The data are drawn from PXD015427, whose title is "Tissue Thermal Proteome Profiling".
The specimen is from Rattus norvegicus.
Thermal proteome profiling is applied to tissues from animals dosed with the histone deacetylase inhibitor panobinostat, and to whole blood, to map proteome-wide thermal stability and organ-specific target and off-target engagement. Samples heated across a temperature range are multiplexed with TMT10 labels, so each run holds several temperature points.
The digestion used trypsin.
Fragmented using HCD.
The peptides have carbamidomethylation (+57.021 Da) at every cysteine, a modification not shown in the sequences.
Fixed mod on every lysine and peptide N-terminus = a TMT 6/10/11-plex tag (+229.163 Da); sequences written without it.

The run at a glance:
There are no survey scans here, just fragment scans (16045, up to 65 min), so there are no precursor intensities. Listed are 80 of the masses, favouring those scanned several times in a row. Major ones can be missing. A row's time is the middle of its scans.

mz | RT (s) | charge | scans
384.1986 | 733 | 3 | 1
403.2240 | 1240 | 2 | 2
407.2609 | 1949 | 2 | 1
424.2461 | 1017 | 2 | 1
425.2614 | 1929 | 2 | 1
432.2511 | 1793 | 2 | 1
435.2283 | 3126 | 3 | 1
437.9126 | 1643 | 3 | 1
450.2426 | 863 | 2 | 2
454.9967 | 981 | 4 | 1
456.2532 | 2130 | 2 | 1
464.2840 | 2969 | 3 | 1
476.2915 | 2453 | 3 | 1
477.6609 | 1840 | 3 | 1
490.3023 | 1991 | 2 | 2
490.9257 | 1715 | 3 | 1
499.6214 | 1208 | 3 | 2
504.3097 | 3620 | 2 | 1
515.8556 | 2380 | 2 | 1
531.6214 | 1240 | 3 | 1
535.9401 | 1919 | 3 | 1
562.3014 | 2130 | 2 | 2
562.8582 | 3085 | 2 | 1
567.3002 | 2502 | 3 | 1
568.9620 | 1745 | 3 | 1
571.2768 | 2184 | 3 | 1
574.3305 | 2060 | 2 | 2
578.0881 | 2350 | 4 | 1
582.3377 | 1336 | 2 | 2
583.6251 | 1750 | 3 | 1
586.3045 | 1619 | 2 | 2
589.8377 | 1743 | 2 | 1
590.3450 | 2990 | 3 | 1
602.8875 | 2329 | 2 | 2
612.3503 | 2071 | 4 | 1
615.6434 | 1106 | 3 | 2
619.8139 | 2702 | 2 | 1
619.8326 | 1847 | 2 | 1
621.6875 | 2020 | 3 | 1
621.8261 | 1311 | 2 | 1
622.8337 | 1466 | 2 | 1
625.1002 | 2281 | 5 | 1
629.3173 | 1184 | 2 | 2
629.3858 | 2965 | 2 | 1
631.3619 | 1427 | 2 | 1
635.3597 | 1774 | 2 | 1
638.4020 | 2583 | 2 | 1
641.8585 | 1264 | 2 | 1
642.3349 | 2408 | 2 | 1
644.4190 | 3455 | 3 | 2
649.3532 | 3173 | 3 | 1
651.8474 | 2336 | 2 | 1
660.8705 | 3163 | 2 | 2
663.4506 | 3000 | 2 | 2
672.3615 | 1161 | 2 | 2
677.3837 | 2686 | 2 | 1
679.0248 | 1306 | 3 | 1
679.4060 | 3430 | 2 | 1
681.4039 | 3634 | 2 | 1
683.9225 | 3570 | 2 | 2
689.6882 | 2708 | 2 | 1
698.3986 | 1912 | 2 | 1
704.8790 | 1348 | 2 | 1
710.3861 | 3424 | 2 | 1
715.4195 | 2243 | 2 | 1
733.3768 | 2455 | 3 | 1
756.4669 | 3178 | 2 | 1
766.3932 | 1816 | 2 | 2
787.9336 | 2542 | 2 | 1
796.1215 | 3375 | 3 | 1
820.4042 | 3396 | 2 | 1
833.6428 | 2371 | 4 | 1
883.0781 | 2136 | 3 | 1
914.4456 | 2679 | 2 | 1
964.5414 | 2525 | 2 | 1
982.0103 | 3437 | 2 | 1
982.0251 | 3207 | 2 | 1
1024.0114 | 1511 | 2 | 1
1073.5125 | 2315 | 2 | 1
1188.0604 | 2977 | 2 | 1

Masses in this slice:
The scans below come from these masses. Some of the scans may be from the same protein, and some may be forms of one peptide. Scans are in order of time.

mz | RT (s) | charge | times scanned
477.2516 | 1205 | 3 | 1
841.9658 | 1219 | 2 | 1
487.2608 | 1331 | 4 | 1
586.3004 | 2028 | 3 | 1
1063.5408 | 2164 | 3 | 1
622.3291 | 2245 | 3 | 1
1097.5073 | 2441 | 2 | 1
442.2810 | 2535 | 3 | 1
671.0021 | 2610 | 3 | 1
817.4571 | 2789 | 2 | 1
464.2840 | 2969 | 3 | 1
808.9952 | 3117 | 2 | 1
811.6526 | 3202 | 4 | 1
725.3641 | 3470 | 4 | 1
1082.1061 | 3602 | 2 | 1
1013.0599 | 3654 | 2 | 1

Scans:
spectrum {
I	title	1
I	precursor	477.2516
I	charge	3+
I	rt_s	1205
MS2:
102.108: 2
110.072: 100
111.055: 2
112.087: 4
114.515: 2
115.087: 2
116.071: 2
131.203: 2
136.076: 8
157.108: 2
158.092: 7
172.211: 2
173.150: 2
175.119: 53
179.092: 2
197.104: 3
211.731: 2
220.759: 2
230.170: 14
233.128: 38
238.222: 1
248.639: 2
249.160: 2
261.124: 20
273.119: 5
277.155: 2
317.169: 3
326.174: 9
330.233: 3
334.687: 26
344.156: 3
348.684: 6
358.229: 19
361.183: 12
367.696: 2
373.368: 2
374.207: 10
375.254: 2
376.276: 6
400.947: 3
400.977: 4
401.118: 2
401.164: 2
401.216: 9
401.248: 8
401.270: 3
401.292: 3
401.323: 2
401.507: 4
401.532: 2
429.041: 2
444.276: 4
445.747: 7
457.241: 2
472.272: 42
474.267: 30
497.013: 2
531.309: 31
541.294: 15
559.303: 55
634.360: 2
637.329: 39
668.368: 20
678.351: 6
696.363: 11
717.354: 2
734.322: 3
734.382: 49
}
Annotated peaks:
imm(H): 110.07
imm(R-NH3): 112.09
imm(Y): 136.08
y_1-H2O: 157.11
y_1-NH3: 158.09
y_1: 175.12
tag ion: 230.17
internal PY-CO: 233.13
internal YL-CO: 249.16
internal PY: 261.12
y_2-NH3: 273.12
internal YL: 277.16
a_1: 330.23
y_3-NH3: 344.16
b_4++: 348.68
b_1: 358.23
y_3: 361.18
y_6++: 367.70
internal PYL: 374.21
a_2: 444.28
y_4-NH3: 457.24
b_2: 472.27
y_4: 474.27
a_3: 531.31
b_3-H2O: 541.29
b_3: 559.30
y_5: 637.33
a_4: 668.37
b_4-H2O: 678.35
b_4: 696.36
y_6-NH3: 717.35
y_6: 734.38
First choice: QNSHPYLADR
ID confidence: almost certain
Also possible: none

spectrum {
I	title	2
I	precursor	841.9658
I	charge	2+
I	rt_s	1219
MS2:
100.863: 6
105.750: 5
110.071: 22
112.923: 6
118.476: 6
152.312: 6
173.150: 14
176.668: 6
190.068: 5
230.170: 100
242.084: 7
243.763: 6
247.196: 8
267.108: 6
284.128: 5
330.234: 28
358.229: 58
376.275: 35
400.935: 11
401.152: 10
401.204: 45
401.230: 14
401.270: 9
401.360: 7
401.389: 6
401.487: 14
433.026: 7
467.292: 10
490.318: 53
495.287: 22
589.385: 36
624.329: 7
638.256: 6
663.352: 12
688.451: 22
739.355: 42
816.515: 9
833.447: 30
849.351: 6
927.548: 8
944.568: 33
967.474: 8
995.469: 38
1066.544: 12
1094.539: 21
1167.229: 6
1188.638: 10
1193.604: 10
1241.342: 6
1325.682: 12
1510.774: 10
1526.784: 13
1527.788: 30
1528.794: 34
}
Annotated peaks:
imm(H): 110.07
tag ion: 230.17
internal HE: 267.11
a_1: 330.23
b_1: 358.23
y_1: 376.28
a_2: 467.29
y_2: 490.32
b_2: 495.29
y_3: 589.39
b_3: 624.33
y_9++: 663.35
y_4: 688.45
b_4: 739.36
y_5: 816.52
prec-NH3++: 833.45
y_6-NH3: 927.55
y_6: 944.57
a_6: 967.47
b_6: 995.47
a_7: 1066.54
b_7: 1094.54
y_8: 1188.64
b_8: 1193.60
First choice: QHEDQQVVNK
ID confidence: almost certain
Also possible: none

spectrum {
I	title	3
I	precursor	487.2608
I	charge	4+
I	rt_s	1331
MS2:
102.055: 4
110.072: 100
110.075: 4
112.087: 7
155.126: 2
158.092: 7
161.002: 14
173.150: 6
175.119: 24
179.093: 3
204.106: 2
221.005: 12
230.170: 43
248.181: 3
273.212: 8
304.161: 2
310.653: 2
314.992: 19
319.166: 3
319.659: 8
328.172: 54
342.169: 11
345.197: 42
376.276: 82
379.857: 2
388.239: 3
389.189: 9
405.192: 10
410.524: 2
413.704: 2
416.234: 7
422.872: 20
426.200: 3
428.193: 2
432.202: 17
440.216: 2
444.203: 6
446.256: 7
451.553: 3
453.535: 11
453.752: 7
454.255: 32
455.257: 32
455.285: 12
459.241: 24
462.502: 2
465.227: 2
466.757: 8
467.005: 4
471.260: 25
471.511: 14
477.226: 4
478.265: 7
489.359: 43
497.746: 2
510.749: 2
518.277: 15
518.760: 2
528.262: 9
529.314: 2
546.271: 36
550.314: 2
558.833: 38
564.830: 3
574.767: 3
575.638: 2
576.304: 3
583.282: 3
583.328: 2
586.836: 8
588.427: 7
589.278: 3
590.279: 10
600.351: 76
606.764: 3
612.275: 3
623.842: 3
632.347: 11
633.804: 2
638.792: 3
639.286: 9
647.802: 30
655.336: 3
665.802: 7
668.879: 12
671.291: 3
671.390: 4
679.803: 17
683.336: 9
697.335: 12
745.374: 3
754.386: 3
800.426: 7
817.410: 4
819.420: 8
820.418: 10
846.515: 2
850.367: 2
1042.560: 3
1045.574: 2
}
Annotated peaks:
imm(E): 102.06
imm(H): 110.07
imm(R-NH3): 112.09
tag ion: 230.17
b_4++: 342.17
b_1: 345.20
y_1: 376.28
b_8+++: 410.52
b_9+++: 453.54
b_2: 459.24
prec-CH4SO++++: 471.26
prec-CH4SO++++ M+1: 471.51
y_2: 489.36
a_3: 518.28
b_3-H2O: 528.26
b_3: 546.27
y_7-NH3++: 550.31
y_7++: 558.83
y_3: 588.43
y_8-CH4SO++: 600.35
b_8-NH3++: 606.76
y_8-NH3++: 623.84
y_8++: 632.35
a_4: 655.34
b_9-NH3++: 671.29
b_9++: 679.80
b_4: 683.34
y_5: 846.52
First choice: N[+0.9840]NSHM[+15.9949]NREEVIK
ID confidence: almost certain
Also possible: none

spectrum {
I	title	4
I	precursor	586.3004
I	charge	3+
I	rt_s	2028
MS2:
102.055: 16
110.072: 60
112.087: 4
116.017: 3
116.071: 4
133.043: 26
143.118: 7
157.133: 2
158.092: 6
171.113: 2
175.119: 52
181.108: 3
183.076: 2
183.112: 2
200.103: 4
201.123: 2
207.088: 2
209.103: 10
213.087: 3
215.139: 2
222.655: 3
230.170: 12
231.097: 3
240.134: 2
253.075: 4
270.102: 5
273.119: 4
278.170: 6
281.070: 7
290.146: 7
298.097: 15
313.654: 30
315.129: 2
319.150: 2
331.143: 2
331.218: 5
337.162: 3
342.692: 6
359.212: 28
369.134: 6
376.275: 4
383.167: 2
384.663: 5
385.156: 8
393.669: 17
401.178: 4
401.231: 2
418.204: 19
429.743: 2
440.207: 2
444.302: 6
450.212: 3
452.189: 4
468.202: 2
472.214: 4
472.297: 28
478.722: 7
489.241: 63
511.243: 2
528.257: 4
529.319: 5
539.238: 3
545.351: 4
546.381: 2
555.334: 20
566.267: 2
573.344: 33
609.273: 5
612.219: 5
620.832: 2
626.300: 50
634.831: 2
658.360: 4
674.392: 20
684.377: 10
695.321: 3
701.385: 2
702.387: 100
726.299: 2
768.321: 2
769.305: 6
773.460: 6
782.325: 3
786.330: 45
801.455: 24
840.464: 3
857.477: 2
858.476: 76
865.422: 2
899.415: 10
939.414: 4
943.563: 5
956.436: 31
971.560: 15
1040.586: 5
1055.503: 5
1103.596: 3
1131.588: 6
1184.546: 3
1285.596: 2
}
Annotated peaks:
imm(E): 102.06
imm(H): 110.07
imm(R-NH3): 112.09
imm(C(cam)): 133.04
internal GL-CO: 143.12
y_1-NH3: 158.09
internal GL: 171.11
y_1: 175.12
internal HA-CO: 181.11
internal AQ: 200.10
internal HA: 209.10
internal TE-H2O: 213.09
internal IT: 215.14
tag ion: 230.17
internal TE: 231.10
internal CH-CO: 270.10
y_2-NH3: 273.12
y_2: 290.15
internal CH: 298.10
y_5++: 313.65
internal AQD: 315.13
internal GLC: 331.14
a_1: 331.22
internal HAQ: 337.16
b_1: 359.21
internal CHA: 369.13
y_6-H2O++: 384.66
y_6-NH3++: 385.16
y_6++: 393.67
y_3-NH3: 401.18
y_3: 418.20
a_2: 444.30
y_7++: 450.21
internal HAQD: 452.19
internal GLCH: 468.20
y_4-NH3: 472.21
b_2: 472.30
y_8++: 478.72
y_4: 489.24
y_9++: 528.26
a_3: 545.35
b_3-H2O: 555.33
b_3: 573.34
y_5-NH3: 609.27
y_5: 626.30
b_9++: 634.83
a_4: 674.39
b_4-H2O: 684.38
b_4: 702.39
y_6-H2O: 768.32
y_6-NH3: 769.31
a_5: 773.46
y_6: 786.33
b_5: 801.46
b_6-H2O: 840.46
b_6: 858.48
y_7: 899.42
y_8-NH3: 939.41
a_7: 943.56
y_8: 956.44
b_7: 971.56
y_9: 1055.50
a_8: 1103.60
b_8: 1131.59
y_10: 1184.55
y_11: 1285.60
First choice: EITEVGLCHAQDR
ID confidence: almost certain
Also possible: none

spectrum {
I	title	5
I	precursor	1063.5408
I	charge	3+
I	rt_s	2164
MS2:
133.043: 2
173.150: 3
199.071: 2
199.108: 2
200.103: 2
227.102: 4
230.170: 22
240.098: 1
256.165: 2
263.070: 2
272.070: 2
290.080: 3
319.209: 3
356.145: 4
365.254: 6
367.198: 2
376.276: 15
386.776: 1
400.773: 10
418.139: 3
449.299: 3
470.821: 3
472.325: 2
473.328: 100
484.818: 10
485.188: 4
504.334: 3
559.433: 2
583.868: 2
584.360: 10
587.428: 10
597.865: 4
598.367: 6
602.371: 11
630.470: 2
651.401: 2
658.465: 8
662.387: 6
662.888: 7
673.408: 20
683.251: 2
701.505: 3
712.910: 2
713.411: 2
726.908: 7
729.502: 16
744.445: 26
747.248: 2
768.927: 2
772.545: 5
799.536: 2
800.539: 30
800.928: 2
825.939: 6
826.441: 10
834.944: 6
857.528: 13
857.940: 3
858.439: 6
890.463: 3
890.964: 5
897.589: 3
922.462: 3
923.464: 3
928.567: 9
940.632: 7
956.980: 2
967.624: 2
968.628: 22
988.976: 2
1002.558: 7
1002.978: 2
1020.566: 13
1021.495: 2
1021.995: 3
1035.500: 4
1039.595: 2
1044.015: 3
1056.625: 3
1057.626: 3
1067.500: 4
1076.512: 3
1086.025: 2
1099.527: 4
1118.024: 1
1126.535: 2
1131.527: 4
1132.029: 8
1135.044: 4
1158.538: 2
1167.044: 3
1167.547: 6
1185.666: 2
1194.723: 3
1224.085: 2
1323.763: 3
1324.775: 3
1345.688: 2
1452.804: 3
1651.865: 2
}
Annotated peaks:
imm(C(cam)): 133.04
internal PE-CO: 199.11
internal QA: 200.10
internal PE: 227.10
tag ion: 230.17
internal ALA: 256.17
internal M[+15.9949]D: 263.07
internal EC-H2O: 272.07
internal EC: 290.08
internal PEE: 356.15
b_3++: 365.25
y_1: 376.28
b_4++: 400.77
internal CEQ: 418.14
b_5++: 449.30
y_2: 473.33
b_6++: 484.82
internal PEEE: 485.19
a_1: 559.43
y_3-H2O: 584.36
b_1: 587.43
b_8++: 597.87
b_8++ M+1: 598.37
y_3: 602.37
a_2: 630.47
b_2: 658.47
b_9++: 662.39
b_9++ M+1: 662.89
y_4: 673.41
a_3: 701.51
b_10++: 726.91
b_3: 729.50
y_5: 744.45
internal PEEEM[+15.9949]D: 747.25
a_4: 772.55
b_4: 800.54
y_6: 857.53
b_12++: 857.94
b_12++ M+1: 858.44
b_5: 897.59
b_13++: 922.46
y_7: 928.57
a_6: 940.63
b_6: 968.63
y_8-NH3: 1039.60
y_8: 1056.63
y_8 M+1: 1057.63
y_9: 1185.67
b_8: 1194.72
b_9: 1323.76
b_9 M+1: 1324.78
y_10: 1345.69
b_10: 1452.80
First choice: KAAAPAPEEEM[+15.9949]DECEQALAAEPK
ID confidence: almost certain
Also possible: none

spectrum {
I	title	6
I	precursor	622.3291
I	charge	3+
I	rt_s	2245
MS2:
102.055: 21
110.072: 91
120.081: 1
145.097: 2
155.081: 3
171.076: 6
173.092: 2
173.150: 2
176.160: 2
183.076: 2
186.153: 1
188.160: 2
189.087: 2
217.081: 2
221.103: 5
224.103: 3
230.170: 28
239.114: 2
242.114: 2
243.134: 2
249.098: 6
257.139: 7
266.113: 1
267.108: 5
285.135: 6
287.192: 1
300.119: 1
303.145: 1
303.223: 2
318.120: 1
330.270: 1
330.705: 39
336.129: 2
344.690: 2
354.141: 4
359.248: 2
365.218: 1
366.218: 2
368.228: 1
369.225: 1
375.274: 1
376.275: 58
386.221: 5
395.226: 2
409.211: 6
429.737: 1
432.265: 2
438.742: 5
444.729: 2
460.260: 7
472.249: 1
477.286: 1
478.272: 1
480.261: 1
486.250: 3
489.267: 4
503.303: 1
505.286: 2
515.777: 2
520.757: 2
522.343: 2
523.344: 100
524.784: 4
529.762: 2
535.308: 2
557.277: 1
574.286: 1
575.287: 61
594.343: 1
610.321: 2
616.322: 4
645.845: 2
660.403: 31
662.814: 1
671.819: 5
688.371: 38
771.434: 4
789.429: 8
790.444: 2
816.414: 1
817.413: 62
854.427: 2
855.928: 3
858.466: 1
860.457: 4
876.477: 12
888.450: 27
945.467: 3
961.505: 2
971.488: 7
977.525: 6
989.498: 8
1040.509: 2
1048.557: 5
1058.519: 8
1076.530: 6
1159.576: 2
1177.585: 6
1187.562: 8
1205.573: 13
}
Annotated peaks:
imm(E): 102.06
imm(H): 110.07
imm(F): 120.08
internal AT-CO: 145.10
internal AT-H2O: 155.08
internal TS-H2O: 171.08
internal AT: 173.09
internal TS: 189.09
internal SE: 217.08
tag ion: 230.17
internal EH-CO: 239.11
internal LE: 243.13
internal EH-H2O: 249.10
internal HF-CO: 257.14
internal EH: 267.11
internal HF: 285.14
a_1: 303.22
y_3++: 330.71
internal SEH-H2O: 336.13
internal SEH: 354.14
y_1-NH3: 359.25
y_1: 376.28
y_4-H2O++: 386.22
y_4++: 395.23
y_5-H2O++: 429.74
a_2: 432.27
y_5++: 438.74
b_2: 460.26
y_6-H2O++: 480.26
y_6++: 489.27
y_7-H2O++: 515.78
y_2: 523.34
y_7++: 524.78
b_3-H2O: 557.28
b_3: 575.29
prec-H2O+++: 616.32
y_9++: 645.85
y_3: 660.40
b_10-H2O++: 662.81
b_10++: 671.82
b_4: 688.37
y_4-H2O: 771.43
b_5: 817.41
y_5-H2O: 858.47
a_6: 860.46
y_5: 876.48
b_6: 888.45
a_7: 961.51
b_7-H2O: 971.49
y_6: 977.53
b_7: 989.50
y_7: 1048.56
b_8-H2O: 1058.52
b_8: 1076.53
a_9: 1177.59
b_9-H2O: 1187.56
b_9: 1205.57
First choice: TEDLEATSEHFK
ID confidence: almost certain
Also possible: none

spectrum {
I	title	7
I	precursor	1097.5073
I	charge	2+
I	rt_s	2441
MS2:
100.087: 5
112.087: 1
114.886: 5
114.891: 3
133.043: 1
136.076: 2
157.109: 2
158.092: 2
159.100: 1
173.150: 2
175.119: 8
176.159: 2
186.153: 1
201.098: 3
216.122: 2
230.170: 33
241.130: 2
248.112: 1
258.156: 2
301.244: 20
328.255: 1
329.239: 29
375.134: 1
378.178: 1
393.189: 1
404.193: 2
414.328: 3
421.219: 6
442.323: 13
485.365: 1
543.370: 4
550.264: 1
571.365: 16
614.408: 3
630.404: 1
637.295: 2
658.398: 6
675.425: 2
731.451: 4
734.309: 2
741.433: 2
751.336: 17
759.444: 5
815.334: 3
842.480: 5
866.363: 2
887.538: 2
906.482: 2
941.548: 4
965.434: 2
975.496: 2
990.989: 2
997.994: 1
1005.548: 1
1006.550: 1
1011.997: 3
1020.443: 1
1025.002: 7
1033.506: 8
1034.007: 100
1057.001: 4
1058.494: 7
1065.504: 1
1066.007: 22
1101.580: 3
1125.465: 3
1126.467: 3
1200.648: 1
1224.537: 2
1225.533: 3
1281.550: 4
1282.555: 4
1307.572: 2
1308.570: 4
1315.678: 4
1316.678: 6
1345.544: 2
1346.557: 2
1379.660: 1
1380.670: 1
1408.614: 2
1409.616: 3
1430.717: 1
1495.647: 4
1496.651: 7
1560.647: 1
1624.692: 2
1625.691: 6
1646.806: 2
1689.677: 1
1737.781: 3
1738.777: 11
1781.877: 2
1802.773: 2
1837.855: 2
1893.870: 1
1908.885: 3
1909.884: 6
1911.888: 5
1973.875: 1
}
Annotated peaks:
imm(R-NH3): 112.09
imm(C(cam)): 133.04
imm(Y): 136.08
y_1-H2O: 157.11
y_1-NH3: 158.09
y_1: 175.12
tag ion: 230.17
y_2-CH4SO: 258.16
a_1: 301.24
b_1: 329.24
internal CVD: 375.13
a_2: 414.33
y_3-CH4SO: 421.22
b_2: 442.32
a_3: 543.37
y_4-CH4SO: 550.26
b_3: 571.37
a_4: 630.40
y_5-CH4SO: 637.30
b_4: 658.40
a_5: 731.45
b_5-H2O: 741.43
y_6-CH4SO: 751.34
b_5: 759.44
y_6: 815.33
b_6-CH4SO: 842.48
y_7-CH4SO: 866.36
b_6: 906.48
b_7-CH4SO: 941.55
y_8-CH4SO: 965.43
b_7: 1005.55
b_7 M+1: 1006.55
prec-CH4SO++: 1065.50
b_8-CH4SO: 1101.58
y_9-CH4SO: 1125.47
y_9-CH4SO M+1: 1126.47
b_9-CH4SO: 1200.65
y_10-CH4SO: 1224.54
y_10-CH4SO M+1: 1225.53
b_10-CH4SO: 1315.68
b_10-CH4SO M+1: 1316.68
First choice: VLESTM[+15.9949]VCVDNSEYM[+15.9949]R
ID confidence: almost certain
Also possible: none

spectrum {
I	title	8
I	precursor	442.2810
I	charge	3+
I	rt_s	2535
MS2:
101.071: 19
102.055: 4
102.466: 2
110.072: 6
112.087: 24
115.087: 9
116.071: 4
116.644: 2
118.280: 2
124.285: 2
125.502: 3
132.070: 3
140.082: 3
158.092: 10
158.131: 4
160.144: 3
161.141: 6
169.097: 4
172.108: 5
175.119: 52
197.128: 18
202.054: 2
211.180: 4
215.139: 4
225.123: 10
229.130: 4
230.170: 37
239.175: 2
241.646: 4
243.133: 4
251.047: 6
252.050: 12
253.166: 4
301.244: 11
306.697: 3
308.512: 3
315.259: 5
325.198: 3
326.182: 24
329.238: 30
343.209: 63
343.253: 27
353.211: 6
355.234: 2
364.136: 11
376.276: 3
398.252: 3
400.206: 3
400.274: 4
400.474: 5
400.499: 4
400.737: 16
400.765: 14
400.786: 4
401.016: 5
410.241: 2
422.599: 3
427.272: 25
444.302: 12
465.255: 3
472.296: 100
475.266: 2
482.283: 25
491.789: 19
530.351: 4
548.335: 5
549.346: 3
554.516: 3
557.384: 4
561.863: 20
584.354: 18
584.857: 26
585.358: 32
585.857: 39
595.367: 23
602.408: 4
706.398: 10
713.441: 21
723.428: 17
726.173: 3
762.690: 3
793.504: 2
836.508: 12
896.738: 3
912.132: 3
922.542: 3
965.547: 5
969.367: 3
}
Annotated peaks:
imm(Q): 101.07
imm(E): 102.06
imm(R-NH3): 112.09
y_1-NH3: 158.09
internal PA: 169.10
y_3++: 172.11
y_1: 175.12
internal EL-CO: 215.14
internal EL-H2O: 225.12
y_2-NH3: 229.13
tag ion: 230.17
y_4-NH3++: 241.65
internal EL: 243.13
y_5++: 306.70
a_1: 315.26
y_3-H2O: 325.20
y_3-NH3: 326.18
y_3: 343.21
b_1: 343.25
internal LQL: 355.23
internal QLR: 398.25
y_7++: 427.27
a_2: 444.30
b_2: 472.30
y_4-NH3: 482.28
y_8++: 491.79
a_3: 557.38
y_5-NH3: 595.37
b_4: 713.44
y_6-NH3: 723.43
y_7-NH3: 836.51
y_8-NH3: 965.55
First choice: LELQLRPAR
ID confidence: highly likely
Also possible: none

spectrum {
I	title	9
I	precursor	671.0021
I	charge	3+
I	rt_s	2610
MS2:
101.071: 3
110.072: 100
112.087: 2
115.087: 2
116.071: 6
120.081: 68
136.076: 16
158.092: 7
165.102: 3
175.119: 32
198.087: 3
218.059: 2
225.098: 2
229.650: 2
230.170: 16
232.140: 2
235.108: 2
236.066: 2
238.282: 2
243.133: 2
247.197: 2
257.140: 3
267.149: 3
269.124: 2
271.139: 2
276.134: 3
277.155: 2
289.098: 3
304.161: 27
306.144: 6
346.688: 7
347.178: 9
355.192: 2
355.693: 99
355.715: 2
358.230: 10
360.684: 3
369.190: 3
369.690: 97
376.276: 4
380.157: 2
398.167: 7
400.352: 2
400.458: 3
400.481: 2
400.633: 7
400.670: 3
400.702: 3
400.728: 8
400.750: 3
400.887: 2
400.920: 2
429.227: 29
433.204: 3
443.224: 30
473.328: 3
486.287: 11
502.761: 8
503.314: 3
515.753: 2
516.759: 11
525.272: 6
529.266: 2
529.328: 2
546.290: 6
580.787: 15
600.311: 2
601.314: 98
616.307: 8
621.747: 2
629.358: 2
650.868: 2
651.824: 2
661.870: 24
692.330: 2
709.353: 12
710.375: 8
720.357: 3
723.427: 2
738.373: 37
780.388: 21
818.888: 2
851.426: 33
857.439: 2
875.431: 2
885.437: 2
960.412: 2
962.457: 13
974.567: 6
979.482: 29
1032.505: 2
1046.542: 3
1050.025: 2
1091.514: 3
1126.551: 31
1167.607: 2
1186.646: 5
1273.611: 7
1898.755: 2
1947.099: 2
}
Annotated peaks:
imm(Q): 101.07
imm(H): 110.07
imm(R-NH3): 112.09
imm(F): 120.08
imm(Y): 136.08
y_1-NH3: 158.09
y_1: 175.12
tag ion: 230.17
internal AY: 235.11
internal LE: 243.13
internal QAA: 271.14
internal FQ: 276.13
internal YL: 277.16
y_2: 304.16
internal AAY: 306.14
b_1: 358.23
b_4-H2O++: 360.68
b_4++: 369.69
y_3: 433.20
b_5++: 443.22
b_2: 486.29
b_6++: 516.76
y_4-NH3: 529.27
y_4: 546.29
b_7++: 580.79
b_3: 601.31
b_8++: 616.31
b_9++: 651.82
y_5-NH3: 692.33
y_5: 709.35
a_4: 710.38
b_4-H2O: 720.36
b_4: 738.37
y_6: 780.39
y_7: 851.43
b_5: 885.44
y_8-NH3: 962.46
y_8: 979.48
b_6: 1032.51
y_9: 1126.55
y_10: 1273.61
First choice: QQDHFFQAAYLEER
ID confidence: almost certain
Also possible: none

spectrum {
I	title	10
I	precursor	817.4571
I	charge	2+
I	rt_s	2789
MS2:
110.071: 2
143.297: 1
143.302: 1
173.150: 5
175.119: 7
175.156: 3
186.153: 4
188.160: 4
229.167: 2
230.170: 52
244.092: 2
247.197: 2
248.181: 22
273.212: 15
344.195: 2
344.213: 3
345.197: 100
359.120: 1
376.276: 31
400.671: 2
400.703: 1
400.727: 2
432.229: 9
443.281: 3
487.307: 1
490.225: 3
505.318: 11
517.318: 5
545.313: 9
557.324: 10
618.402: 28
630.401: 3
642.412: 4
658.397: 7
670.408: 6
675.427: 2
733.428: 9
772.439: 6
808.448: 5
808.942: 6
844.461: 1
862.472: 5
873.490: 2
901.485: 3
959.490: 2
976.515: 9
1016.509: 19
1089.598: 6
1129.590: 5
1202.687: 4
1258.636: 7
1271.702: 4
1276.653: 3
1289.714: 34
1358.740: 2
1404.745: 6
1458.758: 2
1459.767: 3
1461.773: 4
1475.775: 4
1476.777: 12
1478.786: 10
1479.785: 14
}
Annotated peaks:
tag ion: 230.17
internal NE: 244.09
b_1: 345.20
internal NED: 359.12
y_1: 376.28
b_2: 432.23
y_2-H2O: 487.31
y_2: 505.32
a_3: 517.32
b_3: 545.31
y_3: 618.40
a_4: 630.40
b_4: 658.40
y_4: 733.43
b_5: 772.44
prec-H2O++: 808.45
prec-NH3++: 808.94
y_5-H2O: 844.46
y_5: 862.47
a_6: 873.49
b_6: 901.49
y_6-NH3: 959.49
y_6: 976.52
b_7: 1016.51
y_7: 1089.60
b_8: 1129.59
y_8: 1202.69
b_9: 1258.64
y_9-H2O: 1271.70
y_9: 1289.71
First choice: N[+0.9840]SLLNEDLEK
ID confidence: almost certain
Also possible: none

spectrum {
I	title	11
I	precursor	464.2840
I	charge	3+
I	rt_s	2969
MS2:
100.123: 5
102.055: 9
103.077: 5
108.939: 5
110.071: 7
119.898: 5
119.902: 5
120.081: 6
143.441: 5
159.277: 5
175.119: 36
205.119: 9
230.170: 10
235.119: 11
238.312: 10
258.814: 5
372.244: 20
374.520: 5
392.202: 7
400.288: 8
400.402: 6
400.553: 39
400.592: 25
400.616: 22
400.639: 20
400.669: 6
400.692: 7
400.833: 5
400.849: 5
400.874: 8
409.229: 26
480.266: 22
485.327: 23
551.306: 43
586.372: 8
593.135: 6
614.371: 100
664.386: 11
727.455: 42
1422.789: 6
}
Annotated peaks:
imm(E): 102.06
imm(H): 110.07
y_1: 175.12
y_3++: 205.12
tag ion: 230.17
internal PH: 235.12
b_2: 372.24
y_3-NH3: 392.20
y_3: 409.23
y_4: 480.27
b_3: 485.33
y_5: 551.31
a_4: 586.37
b_4: 614.37
y_6: 664.39
b_5: 727.46
First choice: AALELLAAPHR
ID confidence: almost certain
Also possible: none

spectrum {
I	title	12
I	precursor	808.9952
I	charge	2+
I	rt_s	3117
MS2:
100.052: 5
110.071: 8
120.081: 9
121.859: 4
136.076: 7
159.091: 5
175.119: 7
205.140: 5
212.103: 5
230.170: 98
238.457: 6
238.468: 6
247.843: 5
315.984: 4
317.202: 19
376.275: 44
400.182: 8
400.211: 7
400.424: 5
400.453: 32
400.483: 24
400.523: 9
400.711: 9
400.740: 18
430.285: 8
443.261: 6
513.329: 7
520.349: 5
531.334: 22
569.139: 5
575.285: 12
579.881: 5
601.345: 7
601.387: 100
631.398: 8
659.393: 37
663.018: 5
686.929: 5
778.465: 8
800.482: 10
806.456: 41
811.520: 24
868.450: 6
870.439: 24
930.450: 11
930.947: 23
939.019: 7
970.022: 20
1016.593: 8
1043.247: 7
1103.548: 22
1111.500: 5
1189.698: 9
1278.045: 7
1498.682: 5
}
Annotated peaks:
imm(F): 120.08
tag ion: 230.17
b_1: 317.20
y_1: 376.28
b_2: 430.29
b_3-H2O: 513.33
b_3: 531.33
y_3: 601.39
a_4: 631.40
b_4: 659.39
a_5: 778.47
prec-NH3++: 800.48
b_5: 806.46
y_5: 811.52
b_7: 1016.59
First choice: SITQFPIPQK
ID confidence: highly likely
Also possible: none

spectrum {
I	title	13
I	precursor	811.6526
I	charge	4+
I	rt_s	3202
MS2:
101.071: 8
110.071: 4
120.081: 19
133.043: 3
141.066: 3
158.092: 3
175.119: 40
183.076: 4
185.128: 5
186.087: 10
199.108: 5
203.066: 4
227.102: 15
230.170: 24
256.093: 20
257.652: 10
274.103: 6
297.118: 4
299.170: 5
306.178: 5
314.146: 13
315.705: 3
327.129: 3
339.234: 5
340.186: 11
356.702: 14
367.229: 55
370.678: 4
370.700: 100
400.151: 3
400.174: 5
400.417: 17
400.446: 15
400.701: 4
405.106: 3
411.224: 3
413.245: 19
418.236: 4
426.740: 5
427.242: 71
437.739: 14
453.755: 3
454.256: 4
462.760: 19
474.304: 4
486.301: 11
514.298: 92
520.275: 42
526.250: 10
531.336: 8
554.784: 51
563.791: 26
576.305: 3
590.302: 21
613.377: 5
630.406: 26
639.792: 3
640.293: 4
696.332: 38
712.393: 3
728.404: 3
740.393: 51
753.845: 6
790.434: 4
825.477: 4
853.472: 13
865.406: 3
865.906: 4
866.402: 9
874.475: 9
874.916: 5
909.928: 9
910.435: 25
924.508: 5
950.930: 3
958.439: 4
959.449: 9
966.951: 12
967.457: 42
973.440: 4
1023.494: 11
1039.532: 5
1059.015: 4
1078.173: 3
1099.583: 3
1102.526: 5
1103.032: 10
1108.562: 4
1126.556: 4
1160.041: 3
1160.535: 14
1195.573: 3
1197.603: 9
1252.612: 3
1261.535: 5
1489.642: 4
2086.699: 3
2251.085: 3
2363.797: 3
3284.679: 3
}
Annotated peaks:
imm(Q): 101.07
imm(H): 110.07
imm(F): 120.08
imm(C(cam)): 133.04
y_1-NH3: 158.09
y_1: 175.12
internal LA: 185.13
internal NA: 186.09
internal PE-CO: 199.11
internal DS: 203.07
internal PE: 227.10
tag ion: 230.17
internal ADS-H2O: 256.09
b_2++: 257.65
internal ADS: 274.10
internal AIN: 299.17
b_3++: 306.18
internal NAQ: 314.15
y_5++: 315.71
a_1: 339.23
internal PEL: 340.19
b_1: 367.23
b_4++: 370.70
internal CED: 405.11
internal PELA: 411.22
b_5-H2O++: 418.24
b_5++: 427.24
y_7++: 437.74
b_6-H2O++: 453.76
b_6-H2O++ M+1: 454.26
b_6++: 462.76
a_2: 486.30
b_2: 514.30
b_7++: 520.28
internal PELAD: 526.25
y_4: 531.34
b_8-H2O++: 554.78
b_8++: 563.79
b_9-H2O++: 590.30
y_5-NH3: 613.38
y_5: 630.41
y_10++: 639.79
y_10++ M+1: 640.29
y_11++: 696.33
a_4: 712.39
y_6-NH3: 728.40
b_4: 740.39
y_12++: 753.85
a_5: 825.48
b_5: 853.47
y_14-H2O++: 865.41
y_14-NH3++: 865.91
y_14-NH3++ M+1: 866.40
y_7: 874.48
y_15++: 909.93
y_24+++: 910.44
b_6: 924.51
y_16-NH3++: 958.44
y_25+++: 959.45
y_16++: 966.95
y_16++ M+1: 967.46
y_17++: 1023.49
b_7: 1039.53
y_18++: 1059.02
y_19++: 1102.53
y_19++ M+1: 1103.03
b_8-H2O: 1108.56
b_8: 1126.56
y_20++: 1160.04
y_20++ M+1: 1160.54
y_21++: 1195.57
b_9: 1197.60
y_10-NH3: 1261.54
y_12-NH3: 1489.64
First choice: HFPELADSAINAQLDLCEDEDVSIRR isolated at M+1
ID confidence: more likely than not
Also possible: HFPELADSAINAQ[+0.9840]LDLCEDEDVSIRR (less likely); HFPELADSAIN[+0.9840]AQLDLCEDEDVSIRR (less likely)

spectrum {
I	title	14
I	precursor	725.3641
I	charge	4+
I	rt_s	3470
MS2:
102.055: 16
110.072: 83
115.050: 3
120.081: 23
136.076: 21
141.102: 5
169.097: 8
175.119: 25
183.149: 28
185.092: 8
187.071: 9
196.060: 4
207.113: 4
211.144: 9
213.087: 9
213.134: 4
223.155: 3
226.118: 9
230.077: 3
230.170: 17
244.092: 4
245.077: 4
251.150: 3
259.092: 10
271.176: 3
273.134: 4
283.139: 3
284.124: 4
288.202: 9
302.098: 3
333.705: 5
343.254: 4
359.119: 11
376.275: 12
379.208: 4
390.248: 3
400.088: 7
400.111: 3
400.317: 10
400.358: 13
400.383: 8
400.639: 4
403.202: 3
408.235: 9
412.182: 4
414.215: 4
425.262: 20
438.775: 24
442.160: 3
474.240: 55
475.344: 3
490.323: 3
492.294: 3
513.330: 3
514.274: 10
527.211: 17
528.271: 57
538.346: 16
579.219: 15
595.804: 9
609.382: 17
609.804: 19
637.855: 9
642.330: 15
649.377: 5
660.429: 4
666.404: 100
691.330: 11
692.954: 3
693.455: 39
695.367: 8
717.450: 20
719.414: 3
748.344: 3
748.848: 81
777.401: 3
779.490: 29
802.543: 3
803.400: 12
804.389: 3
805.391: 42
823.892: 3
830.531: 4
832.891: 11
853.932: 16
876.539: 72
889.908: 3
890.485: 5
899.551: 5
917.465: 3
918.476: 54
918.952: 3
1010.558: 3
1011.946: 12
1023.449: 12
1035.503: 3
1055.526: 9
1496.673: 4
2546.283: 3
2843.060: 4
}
Annotated peaks:
imm(E): 102.06
imm(H): 110.07
internal GG: 115.05
imm(Y): 136.08
internal PA-CO: 141.10
internal PA: 169.10
y_1: 175.12
internal PL-CO: 183.15
internal DP-CO: 185.09
internal GE: 187.07
internal PL: 211.14
internal DP: 213.09
y_3++: 213.13
internal LH-CO: 223.16
internal PAG: 226.12
tag ion: 230.17
internal GGE: 244.09
internal ED: 245.08
internal LH: 251.15
y_2-NH3: 271.18
internal PAGG: 283.14
internal DPA: 284.12
y_2: 288.20
internal GED: 302.10
y_6++: 333.71
internal GGED: 359.12
internal GAIH: 379.21
y_7++: 390.25
y_3-NH3: 408.24
internal PAGGE: 412.18
internal YLH: 414.22
y_3: 425.26
y_8++: 438.78
internal YYD: 442.16
b_2: 474.24
internal PAGGED: 527.21
b_7++: 528.27
y_4: 538.35
internal HYYD: 579.22
y_5: 609.38
b_8++: 609.80
b_4: 642.33
y_6-NH3: 649.38
y_6: 666.40
b_9++: 691.33
b_10++: 748.85
a_5: 777.40
y_7: 779.49
b_5: 805.39
b_12-H2O++: 823.89
b_12++: 832.89
y_8: 876.54
b_14++: 889.91
a_6: 890.49
b_6: 918.48
b_16++: 1011.95
b_7: 1055.53
b_10: 1496.67
First choice: EDPAYLHYYDPAGGEDPLGAIHLR
ID confidence: almost certain
Also possible: none

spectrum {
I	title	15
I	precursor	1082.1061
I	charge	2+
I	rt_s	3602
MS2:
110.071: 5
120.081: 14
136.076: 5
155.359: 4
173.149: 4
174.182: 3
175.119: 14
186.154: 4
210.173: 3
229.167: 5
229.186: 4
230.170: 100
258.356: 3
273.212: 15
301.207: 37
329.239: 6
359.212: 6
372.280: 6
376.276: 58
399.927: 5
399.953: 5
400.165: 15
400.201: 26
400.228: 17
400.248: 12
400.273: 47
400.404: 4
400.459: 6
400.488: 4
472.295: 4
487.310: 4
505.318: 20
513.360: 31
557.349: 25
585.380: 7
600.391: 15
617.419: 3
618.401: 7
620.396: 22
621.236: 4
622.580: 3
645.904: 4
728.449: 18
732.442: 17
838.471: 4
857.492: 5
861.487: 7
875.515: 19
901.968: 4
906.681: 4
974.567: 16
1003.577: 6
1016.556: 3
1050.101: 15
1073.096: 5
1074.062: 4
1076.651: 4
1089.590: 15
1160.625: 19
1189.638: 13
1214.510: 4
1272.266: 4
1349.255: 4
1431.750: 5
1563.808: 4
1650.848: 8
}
Annotated peaks:
imm(F): 120.08
tag ion: 230.17
a_1: 273.21
b_1: 301.21
a_2: 372.28
y_1: 376.28
b_2: 400.27
y_2-H2O: 487.31
y_2: 505.32
b_3: 513.36
b_4: 600.39
y_3: 618.40
b_5: 728.45
y_4: 732.44
b_6-H2O: 857.49
y_5: 861.49
b_6: 875.52
y_6: 974.57
b_7: 1003.58
prec-H2O++: 1073.10
y_7: 1089.59
y_8: 1160.63
b_9: 1189.64
b_11: 1431.75
y_11: 1563.81
y_12: 1650.85
First choice: AVLSQFQADLENLEK
ID confidence: almost certain
Also possible: none

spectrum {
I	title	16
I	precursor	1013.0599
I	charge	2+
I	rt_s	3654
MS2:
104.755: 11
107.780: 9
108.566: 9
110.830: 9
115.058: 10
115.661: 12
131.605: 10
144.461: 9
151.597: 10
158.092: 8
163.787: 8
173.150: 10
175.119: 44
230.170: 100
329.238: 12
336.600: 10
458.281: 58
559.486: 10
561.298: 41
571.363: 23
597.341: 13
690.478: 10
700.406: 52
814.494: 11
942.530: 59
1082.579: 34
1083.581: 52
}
Annotated peaks:
y_1-NH3: 158.09
y_1: 175.12
tag ion: 230.17
b_1: 329.24
b_2: 458.28
y_5: 561.30
b_3: 571.36
b_4: 700.41
b_6: 942.53
y_10: 1082.58
y_10 M+1: 1083.58
First choice: VELELEPVLPDEAVSR isolated at M+1
ID confidence: highly likely
Also possible: none

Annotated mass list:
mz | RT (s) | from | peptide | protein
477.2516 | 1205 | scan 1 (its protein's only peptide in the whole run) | QNSHPYLADR | Rbm7 (rests on one peptide)
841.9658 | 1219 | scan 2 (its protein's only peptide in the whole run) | QHEDQQVVNK | Erbin (rests on one peptide)
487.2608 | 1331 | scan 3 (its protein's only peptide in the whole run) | N[+0.9840]NSHM[+15.9949]NREEVIK | THUMP domain containing 1 (A0ABK0LET2) (rests on one peptide)
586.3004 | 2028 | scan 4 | EITEVGLCHAQDR | Alox12
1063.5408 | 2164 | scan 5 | KAAAPAPEEEM[+15.9949]DECEQALAAEPK | Eef1g
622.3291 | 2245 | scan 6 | TEDLEATSEHFK | Vamp8
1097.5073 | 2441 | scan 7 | VLESTM[+15.9949]VCVDNSEYM[+15.9949]R | Psmd4
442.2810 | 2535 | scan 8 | LELQLRPAR | Alox12
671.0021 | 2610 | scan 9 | QQDHFFQAAYLEER | Plek
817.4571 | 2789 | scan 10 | N[+0.9840]SLLNEDLEK | Pacsin1
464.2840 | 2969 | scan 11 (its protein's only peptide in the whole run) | AALELLAAPHR | Fbxl8 (rests on one peptide)
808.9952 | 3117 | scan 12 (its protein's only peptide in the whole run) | SITQFPIPQK | Npat (rests on one peptide)
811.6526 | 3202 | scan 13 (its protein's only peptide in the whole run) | HFPELADSAINAQLDLCEDEDVSIRR isolated at M+1 (modification uncertain) | Api5 (rests on one peptide)
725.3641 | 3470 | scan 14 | EDPAYLHYYDPAGGEDPLGAIHLR | Plek
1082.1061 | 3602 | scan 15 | AVLSQFQADLENLEK | Alox12
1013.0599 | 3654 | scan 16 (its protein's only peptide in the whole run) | VELELEPVLPDEAVSR isolated at M+1 | Fbxl8 (rests on one peptide)

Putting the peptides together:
- Scans 4, 8 and 15: 3 peptides of Polyunsaturated fatty acid lipoxygenase ALOX12 (Alox12, F1LQ70). These scans cover residues 35-43, 501-513 and 622-636 of its 663 residues.
- Scans 9 and 14: 2 peptides of Pleckstrin (Plek, Q4KM33). These scans cover residues 76-89 and 270-293 of its 350 residues.
- Scans 11 and 16: 2 peptides of F-box and leucine-rich repeat protein 8 (Fbxl8, D3ZYT9). These scans cover residues 206-216 and 254-269 of its 374 residues.